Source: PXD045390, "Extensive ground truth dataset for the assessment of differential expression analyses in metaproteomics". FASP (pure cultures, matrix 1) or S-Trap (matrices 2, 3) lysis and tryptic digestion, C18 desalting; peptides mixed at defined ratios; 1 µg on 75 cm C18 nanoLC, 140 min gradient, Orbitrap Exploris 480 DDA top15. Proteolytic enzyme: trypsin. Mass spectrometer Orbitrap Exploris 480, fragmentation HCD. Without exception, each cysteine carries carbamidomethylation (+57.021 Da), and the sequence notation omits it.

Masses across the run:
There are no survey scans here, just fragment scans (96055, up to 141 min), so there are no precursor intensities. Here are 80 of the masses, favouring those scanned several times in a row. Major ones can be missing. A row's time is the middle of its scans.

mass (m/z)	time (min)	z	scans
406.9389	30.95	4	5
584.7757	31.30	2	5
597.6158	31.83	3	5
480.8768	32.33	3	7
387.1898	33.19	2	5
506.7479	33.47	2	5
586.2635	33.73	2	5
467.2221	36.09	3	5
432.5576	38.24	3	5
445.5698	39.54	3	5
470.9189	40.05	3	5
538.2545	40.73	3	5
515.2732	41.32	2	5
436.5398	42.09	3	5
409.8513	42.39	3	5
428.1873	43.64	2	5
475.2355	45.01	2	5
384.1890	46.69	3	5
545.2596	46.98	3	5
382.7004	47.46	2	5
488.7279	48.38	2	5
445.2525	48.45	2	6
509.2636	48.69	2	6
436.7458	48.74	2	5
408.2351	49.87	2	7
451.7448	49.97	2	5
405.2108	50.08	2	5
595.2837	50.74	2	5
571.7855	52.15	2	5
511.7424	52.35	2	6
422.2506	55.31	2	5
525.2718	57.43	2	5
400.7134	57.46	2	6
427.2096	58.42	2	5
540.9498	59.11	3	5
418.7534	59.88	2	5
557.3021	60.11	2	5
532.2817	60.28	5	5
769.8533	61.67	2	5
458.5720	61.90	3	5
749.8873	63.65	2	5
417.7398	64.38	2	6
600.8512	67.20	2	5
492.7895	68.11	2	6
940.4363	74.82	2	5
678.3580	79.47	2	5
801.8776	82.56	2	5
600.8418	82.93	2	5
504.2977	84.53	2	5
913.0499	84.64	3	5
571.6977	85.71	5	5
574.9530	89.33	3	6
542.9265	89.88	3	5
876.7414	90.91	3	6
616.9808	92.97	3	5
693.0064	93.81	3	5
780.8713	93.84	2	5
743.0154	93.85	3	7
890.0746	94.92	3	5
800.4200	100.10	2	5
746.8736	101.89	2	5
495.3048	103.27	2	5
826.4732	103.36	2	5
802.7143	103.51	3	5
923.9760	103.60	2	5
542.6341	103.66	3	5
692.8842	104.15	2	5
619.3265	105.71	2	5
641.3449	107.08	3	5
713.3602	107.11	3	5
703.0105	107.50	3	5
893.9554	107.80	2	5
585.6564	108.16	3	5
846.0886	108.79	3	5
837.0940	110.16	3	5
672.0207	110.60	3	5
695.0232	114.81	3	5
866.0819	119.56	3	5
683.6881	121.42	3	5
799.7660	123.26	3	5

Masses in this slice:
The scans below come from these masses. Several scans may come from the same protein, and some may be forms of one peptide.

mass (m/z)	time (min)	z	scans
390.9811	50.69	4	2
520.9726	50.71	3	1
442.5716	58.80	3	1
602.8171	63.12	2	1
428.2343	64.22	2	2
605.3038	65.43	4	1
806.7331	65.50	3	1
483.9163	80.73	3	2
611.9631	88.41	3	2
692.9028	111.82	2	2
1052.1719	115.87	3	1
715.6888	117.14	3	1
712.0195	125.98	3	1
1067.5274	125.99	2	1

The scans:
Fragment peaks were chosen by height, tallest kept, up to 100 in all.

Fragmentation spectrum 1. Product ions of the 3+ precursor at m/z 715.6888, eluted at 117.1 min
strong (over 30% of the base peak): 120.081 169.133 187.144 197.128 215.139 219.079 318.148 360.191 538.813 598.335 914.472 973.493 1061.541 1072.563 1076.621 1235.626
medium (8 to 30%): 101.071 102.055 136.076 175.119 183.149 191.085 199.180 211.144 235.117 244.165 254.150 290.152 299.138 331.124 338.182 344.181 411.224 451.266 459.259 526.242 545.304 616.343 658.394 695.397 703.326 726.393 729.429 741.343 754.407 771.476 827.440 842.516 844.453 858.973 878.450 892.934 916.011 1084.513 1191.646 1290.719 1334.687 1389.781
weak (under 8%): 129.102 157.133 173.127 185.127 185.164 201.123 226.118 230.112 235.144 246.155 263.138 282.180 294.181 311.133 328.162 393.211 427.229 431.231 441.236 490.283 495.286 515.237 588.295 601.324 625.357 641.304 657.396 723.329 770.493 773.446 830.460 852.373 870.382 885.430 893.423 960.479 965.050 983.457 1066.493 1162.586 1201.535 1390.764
Matched peaks: y(1) +R at 175.119; y(2) +Y at 338.182; y(3) +L at 451.266; y(4) +F at 598.335; y(5) +Q at 726.393; y(6) +T at 827.440; y(7) +S at 914.472; y(8) +F at 1061.541; y(9) +T at 1162.586; b(2) +TL at 215.139; b(3) +E at 344.181; b(4) +P at 441.236; b(6) +LA at 625.357; b(10) at 1084.513; y(15)-NH3++ at 892.934; b(2)-H2O at 197.128; a(2) at 187.144; PLA internal at 282.180; DNT internal at 331.124; EPLA internal at 411.224; imm Q at 101.071; imm E at 102.055; imm F at 120.081; imm Y at 136.076
Shortlist:
1. TLEPLAEDNTFSTQFLYR: 0.99
Source protein: Transmembrane beta (1-->2) glucan biosynthesis protein (ndvB, Q1MAB2, Rhizobium johnstonii)
Further peaks fit a co-eluting peptide: M[Oxidation]AVIGNGVVVDPHALIAEIGR [z=3] - b(2) at 219.079; b(3) at 318.148; b(4) at 431.231; y(5) at 545.304; y(7) at 771.476; y(10) at 1076.621; y(11) at 1191.646; y(12) at 1290.719; y(13) at 1389.781

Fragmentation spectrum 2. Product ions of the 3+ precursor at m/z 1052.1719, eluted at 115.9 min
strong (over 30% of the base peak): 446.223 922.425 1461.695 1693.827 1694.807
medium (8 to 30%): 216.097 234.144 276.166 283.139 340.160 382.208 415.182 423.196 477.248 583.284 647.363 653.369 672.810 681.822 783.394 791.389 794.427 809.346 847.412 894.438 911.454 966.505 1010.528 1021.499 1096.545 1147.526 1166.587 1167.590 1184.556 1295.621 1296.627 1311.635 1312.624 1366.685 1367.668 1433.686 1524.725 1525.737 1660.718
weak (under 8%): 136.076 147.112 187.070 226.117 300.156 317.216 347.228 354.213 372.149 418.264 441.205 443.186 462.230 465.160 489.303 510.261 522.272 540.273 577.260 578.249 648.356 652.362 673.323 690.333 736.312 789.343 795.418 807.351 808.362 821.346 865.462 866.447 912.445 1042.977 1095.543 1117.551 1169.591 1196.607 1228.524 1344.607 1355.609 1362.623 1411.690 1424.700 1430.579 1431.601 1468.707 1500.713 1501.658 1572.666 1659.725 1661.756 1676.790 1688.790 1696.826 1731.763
Matched peaks: y(2) +TR at 276.166; y(4) +AD at 462.230; y(5) +D at 577.260; y(6) +L at 690.333; y(7) +T at 791.389; y(9) +VM at 1021.499; y(10) +Y at 1184.556; y(11) +Q at 1312.624; y(12) +V at 1411.690; y(13) +N at 1525.737; y(15) +PA at 1693.827; y(15)++ at 847.412; b(7) at 809.346; b(8) +L at 922.425; b(11) +PGA at 1147.526; b(13) +NT at 1362.623; b(13)++ at 681.822; b(14) +V at 1461.695; y(6)-NH3 at 673.323; y(15)-NH3 at 1676.790; y(24)-H2O++ at 1296.627; b(13)-H2O at 1344.607; b(13)-H2O++ at 672.810; DA internal at 187.070; PGA internal at 226.117; PAN internal at 283.139; LDA internal at 300.156; PGAN internal at 340.160; VPAN internal at 382.208; LDAD internal at 415.182; imm Y at 136.076
Shortlist:
1. GDRDTTYLPGANTVPANVQYVMTLDADTR: 0.99
Source protein: Transmembrane beta (1-->2) glucan biosynthesis protein (ndvB, Q1MAB2, Rhizobium johnstonii)
Further peaks fit a co-eluting peptide: SQGEFDHGAGELSDAASALDWVQSLHPDSK [z=3] - y(1) at 147.112; b(2) at 216.097; y(2) at 234.144; y(4) at 446.223; y(5) at 583.284; y(7) at 783.394; y(8) at 911.454; y(9) at 1010.528; y(10) at 1196.607; b(12) at 1228.524; y(11) at 1311.635; b(14) at 1430.579

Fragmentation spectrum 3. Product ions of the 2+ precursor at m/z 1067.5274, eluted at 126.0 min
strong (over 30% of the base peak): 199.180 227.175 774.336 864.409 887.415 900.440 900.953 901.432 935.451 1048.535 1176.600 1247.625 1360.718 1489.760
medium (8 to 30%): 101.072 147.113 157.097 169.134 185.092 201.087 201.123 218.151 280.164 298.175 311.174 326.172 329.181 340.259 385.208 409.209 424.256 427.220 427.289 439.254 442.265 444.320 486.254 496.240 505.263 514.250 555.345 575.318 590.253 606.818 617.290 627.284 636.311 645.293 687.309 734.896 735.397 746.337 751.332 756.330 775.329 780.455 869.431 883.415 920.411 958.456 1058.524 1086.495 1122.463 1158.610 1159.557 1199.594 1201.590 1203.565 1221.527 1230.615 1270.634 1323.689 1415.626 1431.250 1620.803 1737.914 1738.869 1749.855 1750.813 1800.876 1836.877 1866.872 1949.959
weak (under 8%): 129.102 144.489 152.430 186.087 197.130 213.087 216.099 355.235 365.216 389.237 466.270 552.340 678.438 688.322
Matched peaks: y(1) +K at 147.113; y(2) +A at 218.151; y(5) +TDA at 505.263; y(6) +M at 636.311; y(7) +D at 751.332; y(8) +L at 864.409; y(9) +A at 935.451; y(10) +L at 1048.535; y(11) +Q at 1176.600; y(12) +A at 1247.625; y(13) +I at 1360.718; y(14) +E at 1489.760; y(15) +M at 1620.803; y(16) +E at 1749.855; y(17) +S at 1836.877; y(18) +L at 1949.959; b(2) +SP at 185.092; b(3) +L at 298.175; b(4) +S at 385.208; b(5) +E at 514.250; b(6) +M at 645.293; b(7) +E at 774.336; b(8) +I at 887.415; b(9) +A at 958.456; b(11) +QL at 1199.594; b(12) +A at 1270.634; y(1)-H2O at 129.102; y(2)-NH3 at 201.123; y(11)-NH3 at 1159.557; y(12)-NH3 at 1230.615; b(3)-H2O at 280.164; b(5)-H2O at 496.240; b(6)-H2O at 627.284; b(7)-H2O at 756.330; a(2) at 157.097; a(5) at 486.254; a(7) at 746.337; p-H2O++ at 1058.524; PLSE internal at 427.220; imm Q at 101.072
Shortlist:
1. SPLSEMEIAQLALDMTDAAK: 0.99
Source protein: Transmembrane beta (1-->2) glucan biosynthesis protein (ndvB, Q1MAB2, Rhizobium johnstonii)

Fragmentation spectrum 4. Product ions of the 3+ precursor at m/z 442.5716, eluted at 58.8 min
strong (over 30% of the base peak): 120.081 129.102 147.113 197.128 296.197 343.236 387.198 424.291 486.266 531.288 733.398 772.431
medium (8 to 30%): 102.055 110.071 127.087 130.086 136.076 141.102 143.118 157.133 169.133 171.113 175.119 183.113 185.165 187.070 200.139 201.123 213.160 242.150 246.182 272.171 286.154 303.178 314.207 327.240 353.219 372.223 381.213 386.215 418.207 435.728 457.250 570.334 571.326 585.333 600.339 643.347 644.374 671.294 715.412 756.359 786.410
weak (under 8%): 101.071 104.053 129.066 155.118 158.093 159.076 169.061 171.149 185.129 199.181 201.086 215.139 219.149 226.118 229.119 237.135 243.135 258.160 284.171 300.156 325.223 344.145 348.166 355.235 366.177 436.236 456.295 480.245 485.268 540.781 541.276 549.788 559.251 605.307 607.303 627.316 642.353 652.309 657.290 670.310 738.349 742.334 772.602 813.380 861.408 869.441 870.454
Matched peaks: y(1) +R at 175.119; y(2) +P at 272.171; y(3) +N at 386.215; y(4) +A at 457.250; y(5) +L at 570.334; y(6) +Y at 733.398; y(7) +H at 870.454; y(7)++ at 435.728; y(8)++ +V at 485.268; y(9)++ +E at 549.788; b(6) at 756.359; b(7) +L at 869.441; y(1)-NH3 at 158.093; y(9)-H2O++ at 540.781; y(9)-NH3++ at 541.276; b(6)-H2O at 738.349; a(2) at 200.139; imm E at 102.055; imm H at 110.071; imm Y at 136.076
Shortlist:
1. NLEVHYLANPR: 0.99
Source protein: Transmembrane beta (1-->2) glucan biosynthesis protein (ndvB, Q1MAB2, Rhizobium johnstonii)

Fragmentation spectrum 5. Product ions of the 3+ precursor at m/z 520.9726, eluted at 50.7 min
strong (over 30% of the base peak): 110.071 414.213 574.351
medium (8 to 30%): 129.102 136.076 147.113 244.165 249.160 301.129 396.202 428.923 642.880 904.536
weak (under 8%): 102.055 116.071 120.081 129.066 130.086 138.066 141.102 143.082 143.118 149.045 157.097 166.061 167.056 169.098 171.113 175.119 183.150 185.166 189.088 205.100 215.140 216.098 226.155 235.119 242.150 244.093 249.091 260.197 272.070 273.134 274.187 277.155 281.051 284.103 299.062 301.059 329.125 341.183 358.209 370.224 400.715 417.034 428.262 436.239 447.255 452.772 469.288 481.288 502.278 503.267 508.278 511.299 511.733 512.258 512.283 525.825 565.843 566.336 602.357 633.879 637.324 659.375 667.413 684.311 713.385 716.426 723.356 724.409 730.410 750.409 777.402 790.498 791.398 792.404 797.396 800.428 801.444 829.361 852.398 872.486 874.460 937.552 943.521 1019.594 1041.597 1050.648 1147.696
Matched peaks: y(1) +K at 147.113; y(2) +P at 244.165; y(3) +N at 358.209; y(6) +PVI at 667.413; y(8) +NR at 937.552; y(8)++ at 469.288; y(9) +I at 1050.648; y(9)++ at 525.825; y(10) +P at 1147.696; y(10)++ at 574.351; y(11)++ +H at 642.880; y(11)+++ at 428.923; y(12)++ +Y at 724.409; b(2) +LY at 277.155; b(3) +H at 414.213; b(10)++ at 602.357; b(11)++ +N at 659.375; y(1)-H2O at 129.102; y(1)-NH3 at 130.086; y(2)-H2O at 226.155; y(3)-NH3 at 341.183; y(10)-NH3++ at 565.843; b(3)-H2O at 396.202; a(2) at 249.160; HP internal at 235.119; YH-CO internal at 273.134; YH internal at 301.129; PINR internal at 481.288; imm H at 110.071; imm Y at 136.076
Shortlist:
1. LYHPINRPVINPK: 0.99
Source protein: Transmembrane beta (1-->2) glucan biosynthesis protein (ndvB, Q1MAB2, Rhizobium johnstonii)

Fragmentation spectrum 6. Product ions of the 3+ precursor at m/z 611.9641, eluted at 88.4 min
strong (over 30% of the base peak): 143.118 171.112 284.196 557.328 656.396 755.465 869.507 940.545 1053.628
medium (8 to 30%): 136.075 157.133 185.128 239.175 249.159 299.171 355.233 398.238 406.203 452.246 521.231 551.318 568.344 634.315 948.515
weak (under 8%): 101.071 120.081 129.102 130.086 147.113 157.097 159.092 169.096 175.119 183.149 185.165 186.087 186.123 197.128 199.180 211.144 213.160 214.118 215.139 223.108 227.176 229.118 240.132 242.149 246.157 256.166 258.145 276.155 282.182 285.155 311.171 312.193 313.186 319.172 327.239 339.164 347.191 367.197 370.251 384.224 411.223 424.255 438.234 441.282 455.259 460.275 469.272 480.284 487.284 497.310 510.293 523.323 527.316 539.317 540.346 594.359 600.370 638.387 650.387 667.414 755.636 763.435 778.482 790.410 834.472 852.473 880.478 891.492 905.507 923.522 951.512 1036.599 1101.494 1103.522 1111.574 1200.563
Matched peaks: y(1) +R at 175.119; y(3) +GS at 319.172; y(4) +S at 406.203; y(5) +D at 521.231; y(6) +L at 634.315; y(7)++ +V at 367.197; y(8) +G at 790.410; b(2) +LL at 227.176; b(9) at 1101.494; b(10) +V at 1200.563; a(2) at 199.180; imm Y at 136.075; imm W at 159.092
Shortlist:
1. LLWEHSDYGVLDSGSR: 0.90
Source protein: Transmembrane beta (1-->2) glucan biosynthesis protein (ndvB, Q1MAB2, Rhizobium johnstonii)
Further peaks fit a co-eluting peptide: AVLANVVPLAEK [z=2] - y(1) at 147.113; b(2) at 171.112; y(2) at 276.155; b(3) at 284.196; y(3) at 347.191; b(4) at 355.233; y(4) at 460.275; y(5) at 557.328; b(6) at 568.344; y(6) at 656.396; b(7) at 667.414; y(7) at 755.465; y(8) at 869.507; y(9) at 940.545; y(10) at 1053.628

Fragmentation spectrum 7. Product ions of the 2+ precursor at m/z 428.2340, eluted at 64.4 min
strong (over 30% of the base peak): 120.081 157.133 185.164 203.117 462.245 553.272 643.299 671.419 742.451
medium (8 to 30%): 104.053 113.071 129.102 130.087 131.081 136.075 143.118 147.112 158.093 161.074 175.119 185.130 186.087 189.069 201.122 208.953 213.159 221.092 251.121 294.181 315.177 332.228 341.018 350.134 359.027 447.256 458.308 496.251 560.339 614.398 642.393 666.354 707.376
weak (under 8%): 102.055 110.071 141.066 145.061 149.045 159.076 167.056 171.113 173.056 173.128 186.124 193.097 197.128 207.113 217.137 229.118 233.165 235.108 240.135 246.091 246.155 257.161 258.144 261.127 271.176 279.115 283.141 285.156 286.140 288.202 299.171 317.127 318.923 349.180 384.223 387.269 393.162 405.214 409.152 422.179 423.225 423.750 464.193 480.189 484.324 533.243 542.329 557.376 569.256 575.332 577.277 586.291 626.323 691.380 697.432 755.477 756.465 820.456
Matched peaks: y(1) +K at 147.112; y(2) +F at 294.181; y(3) +E at 423.225; y(4) +Y at 586.291; y(5) +G at 643.299; b(2) +LV at 213.159; y(1)-H2O at 129.102; y(1)-NH3 at 130.087; y(3)-H2O at 405.214; y(4)-NH3 at 569.256; a(2) at 185.164; GYE internal at 350.134; imm E at 102.055; imm F at 120.081; imm Y at 136.075
Shortlist:
1. LVGYEFK: 0.95
Source protein: Transmembrane beta (1-->2) glucan biosynthesis protein (ndvB, Q1MAB2, Rhizobium johnstonii)
Further peaks fit a co-eluting peptide: LAGGVAVIR [z=2] - y(1) at 175.119; b(2) at 185.130; y(2) at 288.202; b(4) at 299.171; y(3) at 387.269; y(4) at 458.308; y(5) at 557.376; y(6) at 614.398; y(7) at 671.419; y(8) at 742.451

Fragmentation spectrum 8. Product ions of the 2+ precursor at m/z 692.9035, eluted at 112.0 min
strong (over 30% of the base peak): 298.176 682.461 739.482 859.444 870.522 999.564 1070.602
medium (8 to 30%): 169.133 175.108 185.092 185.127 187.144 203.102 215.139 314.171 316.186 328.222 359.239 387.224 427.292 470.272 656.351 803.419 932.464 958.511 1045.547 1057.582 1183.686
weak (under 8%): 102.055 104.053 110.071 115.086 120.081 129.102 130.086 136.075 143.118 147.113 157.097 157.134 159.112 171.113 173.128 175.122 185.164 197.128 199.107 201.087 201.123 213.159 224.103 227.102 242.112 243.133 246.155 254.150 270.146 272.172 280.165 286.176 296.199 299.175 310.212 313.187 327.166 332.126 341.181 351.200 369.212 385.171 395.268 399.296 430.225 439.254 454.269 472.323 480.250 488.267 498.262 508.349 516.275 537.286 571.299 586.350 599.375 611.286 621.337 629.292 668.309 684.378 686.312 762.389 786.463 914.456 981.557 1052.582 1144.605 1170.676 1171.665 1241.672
Matched peaks: y(6) at 762.389; y(7) +P at 859.444; y(7)++ at 430.225; y(8) +V at 958.511; y(9) +V at 1057.582; b(2) +TL at 215.139; b(3) +L at 328.222; b(4) +V at 427.292; b(2)-H2O at 197.128; b(3)-H2O at 310.212; b(5)-H2O at 508.349; a(2) at 187.144; a(4) at 399.296
Shortlist:
1. TLLVVPCLISNR: 0.99
Source protein: Transmembrane beta (1-->2) glucan biosynthesis protein (ndvB, Q1MAB2, Rhizobium johnstonii)
Further peaks fit a co-eluting peptide: TTIAEMGPLLLAR [z=2] - b(2) at 203.102; y(2) at 246.155; b(3) at 316.186; y(3) at 359.239; b(4) at 387.224; y(4) at 472.323; y(6) at 682.461; y(7) at 739.482; y(8) at 870.522; y(9) at 999.564; y(10) at 1070.602; y(11) at 1183.686

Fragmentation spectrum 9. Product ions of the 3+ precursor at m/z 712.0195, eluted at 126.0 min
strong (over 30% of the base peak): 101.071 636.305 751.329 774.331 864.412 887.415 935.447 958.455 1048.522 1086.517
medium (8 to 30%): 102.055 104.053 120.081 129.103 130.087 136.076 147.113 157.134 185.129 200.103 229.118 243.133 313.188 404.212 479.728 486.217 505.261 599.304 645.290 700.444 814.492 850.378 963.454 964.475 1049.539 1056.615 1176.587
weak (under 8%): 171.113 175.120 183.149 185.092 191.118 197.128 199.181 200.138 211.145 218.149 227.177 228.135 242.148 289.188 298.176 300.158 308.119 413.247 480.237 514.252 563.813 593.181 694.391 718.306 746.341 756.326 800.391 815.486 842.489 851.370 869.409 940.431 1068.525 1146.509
The same neutral mass as scan 3, at another charge and at about the same time. Recurring here: scan 3's y(2), y(5), y(6), y(7), y(8), y(9), y(10) and y(11).
Matched peaks: y(1) +K at 147.113; y(2) +A at 218.149; y(3) +A at 289.188; y(4) +D at 404.212; y(5) +T at 505.261; y(6) +M at 636.305; y(7) +D at 751.329; y(8) +L at 864.412; y(9) +A at 935.447; y(10) +L at 1048.522; y(11) +Q at 1176.587; b(2) +SP at 185.092; b(3) +L at 298.176; b(5) +SE at 514.252; b(6) +M at 645.290; b(7) +E at 774.331; b(8) +I at 887.415; b(9) +A at 958.455; b(10) +Q at 1086.517; y(1)-H2O at 129.103; y(1)-NH3 at 130.087; y(2)-H2O at 200.138; b(7)-H2O at 756.326; b(8)-H2O at 869.409; b(9)-H2O at 940.431; a(7) at 746.341; IA-CO internal at 157.134; PL-CO internal at 183.149; IA internal at 185.129; AQ internal at 200.103; PL internal at 211.145; LD internal at 229.118; QL internal at 242.148; EI internal at 243.133; IAQ internal at 313.188; imm Q at 101.071; imm E at 102.055; imm M at 104.053
Shortlist:
1. SPLSEMEIAQLALDMTDAAK: 0.99
Source protein: Transmembrane beta (1-->2) glucan biosynthesis protein (ndvB, Q1MAB2, Rhizobium johnstonii)

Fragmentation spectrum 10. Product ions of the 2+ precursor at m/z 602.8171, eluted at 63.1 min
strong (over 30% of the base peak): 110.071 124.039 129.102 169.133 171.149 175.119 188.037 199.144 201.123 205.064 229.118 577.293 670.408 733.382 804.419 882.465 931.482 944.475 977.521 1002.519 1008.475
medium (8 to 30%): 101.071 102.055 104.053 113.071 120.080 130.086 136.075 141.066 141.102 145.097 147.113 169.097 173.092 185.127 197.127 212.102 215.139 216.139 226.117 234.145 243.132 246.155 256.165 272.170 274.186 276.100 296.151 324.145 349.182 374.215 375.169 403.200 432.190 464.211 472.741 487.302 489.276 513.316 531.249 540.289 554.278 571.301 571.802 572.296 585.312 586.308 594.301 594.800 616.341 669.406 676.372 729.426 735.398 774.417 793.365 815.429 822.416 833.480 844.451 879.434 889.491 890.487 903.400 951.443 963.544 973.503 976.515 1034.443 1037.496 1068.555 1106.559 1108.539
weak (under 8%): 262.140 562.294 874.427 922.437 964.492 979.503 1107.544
Matched peaks: y(1) +R at 175.119; y(2) +P at 272.170; y(4) +LQ at 513.316; y(6) +GV at 669.406; y(8) +GY at 889.491; y(9) +S at 976.515; b(2) +VE at 229.118; y(7)-NH3 at 815.429; a(2) at 201.123; p-NH3++ at 594.301; imm Q at 101.071; imm E at 102.055; imm Y at 136.075; p-NH3++ isotope at 594.800
Shortlist:
1. VESGYGVLQPR: 0.90
Source protein: Transmembrane beta (1-->2) glucan biosynthesis protein (ndvB, Q1MAB2, Rhizobium johnstonii)

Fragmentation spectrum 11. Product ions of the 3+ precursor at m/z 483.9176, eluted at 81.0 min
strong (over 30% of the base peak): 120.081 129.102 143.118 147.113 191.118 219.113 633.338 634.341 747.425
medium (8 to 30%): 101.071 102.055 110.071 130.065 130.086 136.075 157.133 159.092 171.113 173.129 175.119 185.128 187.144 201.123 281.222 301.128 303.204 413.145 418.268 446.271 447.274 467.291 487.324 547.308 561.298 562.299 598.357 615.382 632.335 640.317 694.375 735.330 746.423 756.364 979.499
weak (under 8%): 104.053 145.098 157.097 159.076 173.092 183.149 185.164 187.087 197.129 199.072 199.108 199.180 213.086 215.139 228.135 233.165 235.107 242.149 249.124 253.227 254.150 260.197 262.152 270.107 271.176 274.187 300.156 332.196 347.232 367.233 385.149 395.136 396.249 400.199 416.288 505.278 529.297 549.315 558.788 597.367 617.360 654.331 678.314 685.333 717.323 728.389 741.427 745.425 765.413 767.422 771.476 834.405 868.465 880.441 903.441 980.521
Matched peaks: y(1) +K at 147.113; y(2) +L at 260.197; y(3) +S at 347.232; y(4) +A at 418.268; y(5) +E at 547.308; y(6) +F at 694.375; y(7) +A at 765.413; y(8) +D at 880.441; y(9) +V at 979.499; y(10)++ +H at 558.788; y(11)++ +Y at 640.317; b(2) +GL at 171.113; b(6) at 685.333; b(7) +A at 756.364; b(8) +F at 903.441; y(1)-H2O at 129.102; y(1)-NH3 at 130.086; y(4)-NH3++ at 201.123; y(5)-H2O at 529.297; a(2) at 143.118; YHV internal at 400.199; imm E at 102.055; imm H at 110.071; imm F at 120.081; imm Y at 136.075
Shortlist:
1. GLYHVDAFEASLK: 0.99
Source protein: Transmembrane beta (1-->2) glucan biosynthesis protein (ndvB, Q1MAB2, Rhizobium johnstonii)

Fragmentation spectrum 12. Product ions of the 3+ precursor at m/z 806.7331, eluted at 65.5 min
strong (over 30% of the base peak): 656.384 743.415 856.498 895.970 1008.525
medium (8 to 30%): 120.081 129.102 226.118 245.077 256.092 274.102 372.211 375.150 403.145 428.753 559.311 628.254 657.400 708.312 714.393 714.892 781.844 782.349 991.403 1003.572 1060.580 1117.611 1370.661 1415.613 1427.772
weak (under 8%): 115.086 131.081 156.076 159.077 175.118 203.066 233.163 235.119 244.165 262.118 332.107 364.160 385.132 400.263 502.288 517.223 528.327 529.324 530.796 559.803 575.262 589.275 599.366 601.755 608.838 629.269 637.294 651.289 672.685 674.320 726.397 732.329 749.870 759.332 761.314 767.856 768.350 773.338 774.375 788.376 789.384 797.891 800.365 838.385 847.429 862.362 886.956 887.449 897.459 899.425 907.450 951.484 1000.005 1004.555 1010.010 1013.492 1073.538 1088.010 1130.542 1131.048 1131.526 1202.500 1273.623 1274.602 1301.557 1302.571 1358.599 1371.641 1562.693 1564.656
Matched peaks: y(2) +PK at 244.165; y(3) +R at 400.263; y(4) +Q at 528.327; y(5) +A at 599.366; y(6) +G at 656.384; y(7) +S at 743.415; y(7)++ at 372.211; y(8) +L at 856.498; y(8)++ at 428.753; y(9) +F at 1003.572; y(9)++ at 502.288; y(10) +G at 1060.580; y(10)++ at 530.796; y(11) +G at 1117.611; y(11)++ at 559.311; y(12)++ +V at 608.838; y(14) +PN at 1427.772; y(14)++ at 714.393; y(16)++ +HE at 847.429; y(17)++ +P at 895.970; y(19)++ +PQ at 1008.525; y(21)++ +DE at 1130.542; b(2) +AS at 159.077; b(3) +D at 274.102; b(4) +E at 403.145; b(6) +PQ at 628.254; b(8) +PH at 862.362; b(9) +E at 991.403; b(11) +PN at 1202.500; b(11)++ at 601.755; b(12) +V at 1301.557; b(12)++ at 651.289; b(13) +G at 1358.599; b(14) +G at 1415.613; b(14)++ at 708.312; b(15) +F at 1562.693; b(15)++ at 781.844; b(16)++ +L at 838.385; b(21)++ at 1088.010; y(1)-H2O at 129.102; y(7)-NH3 at 726.397; y(17)-H2O++ at 886.956; y(17)-NH3++ at 887.449; y(18)-NH3++ at 951.484; y(19)-NH3++ at 1000.005; b(3)-H2O at 256.092; b(4)-H2O at 385.132; b(15)-NH3++ at 773.338; a(2) at 131.081; a(4) at 375.150; SD internal at 203.066; PQ internal at 226.118; PH internal at 235.119; DE internal at 245.077; GGF internal at 262.118; SDE internal at 332.107; PHE internal at 364.160; PQPHE internal at 589.275; PHEPNV internal at 674.320; imm F at 120.081; y(14)++ isotope at 714.892; b(15)++ isotope at 782.349; y(21)++ isotope at 1131.048; b(12) isotope at 1302.571
Shortlist:
1. ASDEPQPHEPNVGGFLSGAQRPK: 0.99
Source protein: Transmembrane beta (1-->2) glucan biosynthesis protein (ndvB, Q1MAB2, Rhizobium johnstonii)

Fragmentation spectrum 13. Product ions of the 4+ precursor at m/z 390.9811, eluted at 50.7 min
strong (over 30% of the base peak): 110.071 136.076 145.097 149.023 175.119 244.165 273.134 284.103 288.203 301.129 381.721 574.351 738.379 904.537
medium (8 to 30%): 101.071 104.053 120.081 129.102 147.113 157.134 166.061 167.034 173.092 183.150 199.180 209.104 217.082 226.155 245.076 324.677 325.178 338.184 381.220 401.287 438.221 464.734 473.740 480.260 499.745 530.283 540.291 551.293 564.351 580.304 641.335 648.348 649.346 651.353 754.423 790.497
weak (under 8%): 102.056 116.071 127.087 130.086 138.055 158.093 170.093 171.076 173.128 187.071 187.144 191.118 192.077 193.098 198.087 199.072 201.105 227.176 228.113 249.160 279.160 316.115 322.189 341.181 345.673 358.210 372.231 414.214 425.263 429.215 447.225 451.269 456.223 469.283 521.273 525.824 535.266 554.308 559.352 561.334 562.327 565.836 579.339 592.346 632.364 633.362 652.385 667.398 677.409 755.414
The same neutral mass as scan 5, at another charge and at about the same time. Recurring here: that scan's b(3), y(1), y(2), y(3), y(8)++, y(9)++ and y(10)++.
Matched peaks: y(1) +K at 147.113; y(2) +P at 244.165; y(3) +N at 358.210; y(8)++ at 469.283; y(9)++ +I at 525.824; y(10)++ +P at 574.351; b(3) +LYH at 414.214; y(1)-H2O at 129.102; y(1)-NH3 at 130.086; y(2)-H2O at 226.155; y(3)-NH3 at 341.181; y(10)-NH3++ at 565.836; a(2) at 249.160; PINRPV internal at 677.409; imm H at 110.071; imm Y at 136.076
Shortlist:
1. LYHPINRPVINPK: 0.99
Source protein: Transmembrane beta (1-->2) glucan biosynthesis protein (ndvB, Q1MAB2, Rhizobium johnstonii)
Further peaks fit a co-eluting peptide: TADELTDHLR [z=3] - b(2) at 173.092; y(1) at 175.119; y(2) at 288.203; y(3) at 425.263; y(4) at 540.291; y(5) at 641.335; y(6) at 754.423

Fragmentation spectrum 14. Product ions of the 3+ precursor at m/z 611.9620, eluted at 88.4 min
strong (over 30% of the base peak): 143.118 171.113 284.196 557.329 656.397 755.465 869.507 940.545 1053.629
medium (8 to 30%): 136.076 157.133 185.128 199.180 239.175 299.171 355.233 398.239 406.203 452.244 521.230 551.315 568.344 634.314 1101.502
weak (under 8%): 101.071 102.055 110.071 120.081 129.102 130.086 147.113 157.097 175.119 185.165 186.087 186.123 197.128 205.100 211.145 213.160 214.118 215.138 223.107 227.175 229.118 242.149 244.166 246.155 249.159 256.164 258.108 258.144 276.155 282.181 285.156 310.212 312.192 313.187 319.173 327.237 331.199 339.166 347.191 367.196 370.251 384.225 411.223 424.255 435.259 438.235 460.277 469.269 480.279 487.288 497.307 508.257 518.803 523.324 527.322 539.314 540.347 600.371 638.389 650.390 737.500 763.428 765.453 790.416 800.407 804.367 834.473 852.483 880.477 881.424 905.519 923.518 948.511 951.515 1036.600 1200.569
Same precursor as scan 6 and at about the same time. The peaks in common include that scan's b(10), y(1), y(3), y(4), y(5), y(6), y(7)++ and y(8).
Matched peaks: y(1) +R at 175.119; y(3) +GS at 319.173; y(4) +S at 406.203; y(5) +D at 521.230; y(6) +L at 634.314; y(7)++ +V at 367.196; y(8) +G at 790.416; y(14)++ at 804.367; b(2) +LL at 227.175; b(7) at 881.424; b(9) +YG at 1101.502; b(10) +V at 1200.569; a(2) at 199.180; imm E at 102.055; imm H at 110.071; imm Y at 136.076
Shortlist:
1. LLWEHSDYGVLDSGSR: 0.90
Source protein: Transmembrane beta (1-->2) glucan biosynthesis protein (ndvB, Q1MAB2, Rhizobium johnstonii)
Further peaks fit a co-eluting peptide: AVLANVVPLAEK [z=2] - y(1) at 147.113; b(2) at 171.113; y(2) at 276.155; b(3) at 284.196; y(3) at 347.191; b(4) at 355.233; y(4) at 460.277; y(5) at 557.329; b(6) at 568.344; y(6) at 656.397; y(7) at 755.465; y(8) at 869.507; y(9) at 940.545; y(10) at 1053.629

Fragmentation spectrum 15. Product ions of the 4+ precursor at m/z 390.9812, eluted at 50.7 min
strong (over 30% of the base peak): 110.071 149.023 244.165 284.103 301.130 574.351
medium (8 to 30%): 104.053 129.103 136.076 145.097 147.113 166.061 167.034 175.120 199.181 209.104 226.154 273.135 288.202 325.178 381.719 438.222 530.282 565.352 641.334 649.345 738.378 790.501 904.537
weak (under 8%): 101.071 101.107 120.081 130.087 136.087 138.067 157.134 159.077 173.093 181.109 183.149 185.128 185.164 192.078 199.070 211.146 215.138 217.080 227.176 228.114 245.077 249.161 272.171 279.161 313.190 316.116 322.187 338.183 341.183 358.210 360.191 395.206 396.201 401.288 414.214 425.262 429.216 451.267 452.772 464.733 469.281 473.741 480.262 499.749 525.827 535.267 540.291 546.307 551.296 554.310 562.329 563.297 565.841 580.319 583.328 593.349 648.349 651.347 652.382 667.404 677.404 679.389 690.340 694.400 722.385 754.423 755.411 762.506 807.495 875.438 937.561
Same neutral mass as scan 5, at another charge and at about the same time. Recurring here: that scan's y(1), y(2), y(3), y(6), y(8), y(8)++, y(9)++ and y(10)++.
Matched peaks: y(1) +K at 147.113; y(2) +P at 244.165; y(3) +N at 358.210; y(6) +PVI at 667.404; y(8) +NR at 937.561; y(8)++ at 469.281; y(8)+++ at 313.190; y(9)++ +I at 525.827; y(10)++ +P at 574.351; b(3) +LYH at 414.214; y(1)-H2O at 129.103; y(1)-NH3 at 130.087; y(2)-H2O at 226.154; y(3)-NH3 at 341.183; y(10)-NH3++ at 565.841; b(3)-H2O at 396.201; b(10)-H2O++ at 593.349; a(2) at 249.161; imm K at 101.107; imm H at 110.071; imm Y at 136.076
Shortlist:
1. LYHPINRPVINPK: 0.99
Source protein: Transmembrane beta (1-->2) glucan biosynthesis protein (ndvB, Q1MAB2, Rhizobium johnstonii)
Further peaks fit a co-eluting peptide: LLAHSAELYR [z=3] - y(1) at 175.120; b(2) at 227.176; y(2) at 338.183; y(3) at 451.267; y(5) at 651.347; b(7) at 722.385; y(6) at 738.378; y(7) at 875.438

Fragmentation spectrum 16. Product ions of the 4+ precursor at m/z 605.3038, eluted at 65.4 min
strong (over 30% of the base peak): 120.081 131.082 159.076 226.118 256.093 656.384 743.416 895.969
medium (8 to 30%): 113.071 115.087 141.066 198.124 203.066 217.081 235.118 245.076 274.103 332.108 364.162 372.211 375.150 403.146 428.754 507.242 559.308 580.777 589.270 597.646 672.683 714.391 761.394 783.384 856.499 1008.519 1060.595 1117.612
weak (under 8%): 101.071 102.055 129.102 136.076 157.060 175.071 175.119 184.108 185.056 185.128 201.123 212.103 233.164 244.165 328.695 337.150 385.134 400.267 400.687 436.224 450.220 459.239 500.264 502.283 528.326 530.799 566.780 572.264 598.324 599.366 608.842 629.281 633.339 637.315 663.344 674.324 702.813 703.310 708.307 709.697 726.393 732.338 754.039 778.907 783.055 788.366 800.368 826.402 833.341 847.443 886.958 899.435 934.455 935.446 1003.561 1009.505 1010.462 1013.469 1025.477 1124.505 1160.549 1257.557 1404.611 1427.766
The same neutral mass as scan 12, at another charge and at about the same time. Shared peaks include scan 12's y(11), y(11)++, y(12)++, y(14), y(14)++, y(16)++, y(17)++ and y(19)++.
Matched peaks: y(2) +PK at 244.165; y(3) +R at 400.267; y(4) +Q at 528.326; y(5) +A at 599.366; y(6) +G at 656.384; y(6)++ at 328.695; y(7) +S at 743.416; y(7)++ at 372.211; y(8) +L at 856.499; y(8)++ at 428.754; y(9) +F at 1003.561; y(9)++ at 502.283; y(10) +G at 1060.595; y(10)++ at 530.799; y(11) +G at 1117.612; y(11)++ at 559.308; y(12)++ +V at 608.842; y(14) +PN at 1427.766; y(14)++ at 714.391; y(15)++ +E at 778.907; y(16)++ +H at 847.443; y(17)++ +P at 895.969; y(17)+++ at 597.646; y(19)++ +PQ at 1008.519; y(19)+++ at 672.683; y(21)+++ +DE at 754.039; y(22)+++ +S at 783.055; b(2) +AS at 159.076; b(3) +D at 274.103; b(4) +E at 403.146; b(14)++ at 708.307; y(1)-H2O at 129.102; y(7)-NH3 at 726.393; y(17)-H2O++ at 886.958; b(2)-H2O at 141.066; b(3)-H2O at 256.093; b(4)-H2O at 385.134; a(2) at 131.082; a(4) at 375.150; SD-CO internal at 175.071; PN-CO internal at 184.108; SD-H2O internal at 185.056; PQ-CO internal at 198.124; LS internal at 201.123; SD internal at 203.066; PN internal at 212.103; DE-CO internal at 217.081; PQ internal at 226.118; PH internal at 235.118; DE internal at 245.076; SDE internal at 332.108; PHE internal at 364.162; PQPHE internal at 589.270; PHEPNV internal at 674.324; imm Q at 101.071; imm E at 102.055; imm F at 120.081; y(22)+++ isotope at 783.384
Shortlist:
1. ASDEPQPHEPNVGGFLSGAQRPK: 0.99
Source protein: Transmembrane beta (1-->2) glucan biosynthesis protein (ndvB, Q1MAB2, Rhizobium johnstonii)

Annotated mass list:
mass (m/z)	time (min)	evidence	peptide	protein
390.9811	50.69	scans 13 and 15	LYHPINRPVINPK	ndvB
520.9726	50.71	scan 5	LYHPINRPVINPK	ndvB
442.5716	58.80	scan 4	NLEVHYLANPR	ndvB
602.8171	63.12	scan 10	VESGYGVLQPR	ndvB
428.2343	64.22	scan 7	LVGYEFK	ndvB
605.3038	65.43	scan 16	ASDEPQPHEPNVGGFLSGAQRPK	ndvB
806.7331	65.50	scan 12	ASDEPQPHEPNVGGFLSGAQRPK	ndvB
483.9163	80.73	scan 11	GLYHVDAFEASLK	ndvB
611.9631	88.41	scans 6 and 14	LLWEHSDYGVLDSGSR	ndvB
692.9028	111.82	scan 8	TLLVVPCLISNR	ndvB
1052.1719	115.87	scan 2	GDRDTTYLPGANTVPANVQYVMTLDADTR	ndvB
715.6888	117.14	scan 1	TLEPLAEDNTFSTQFLYR	ndvB
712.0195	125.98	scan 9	SPLSEMEIAQLALDMTDAAK	ndvB
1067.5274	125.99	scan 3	SPLSEMEIAQLALDMTDAAK	ndvB

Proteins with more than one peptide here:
- Scans 1, 2, 3, 4, 5, 6, 7, 8, 9, 10, 11, 12, 13, 14, 15 and 16: 11 peptides of Transmembrane beta (1-->2) glucan biosynthesis protein (ndvB, Q1MAB2, Rhizobium johnstonii). These scans cover residues 224-241, 313-328, 342-384, 472-478, 487-498, 507-517, 600-628, 641-653, 657-667 and 715-727 of its 2839 residues.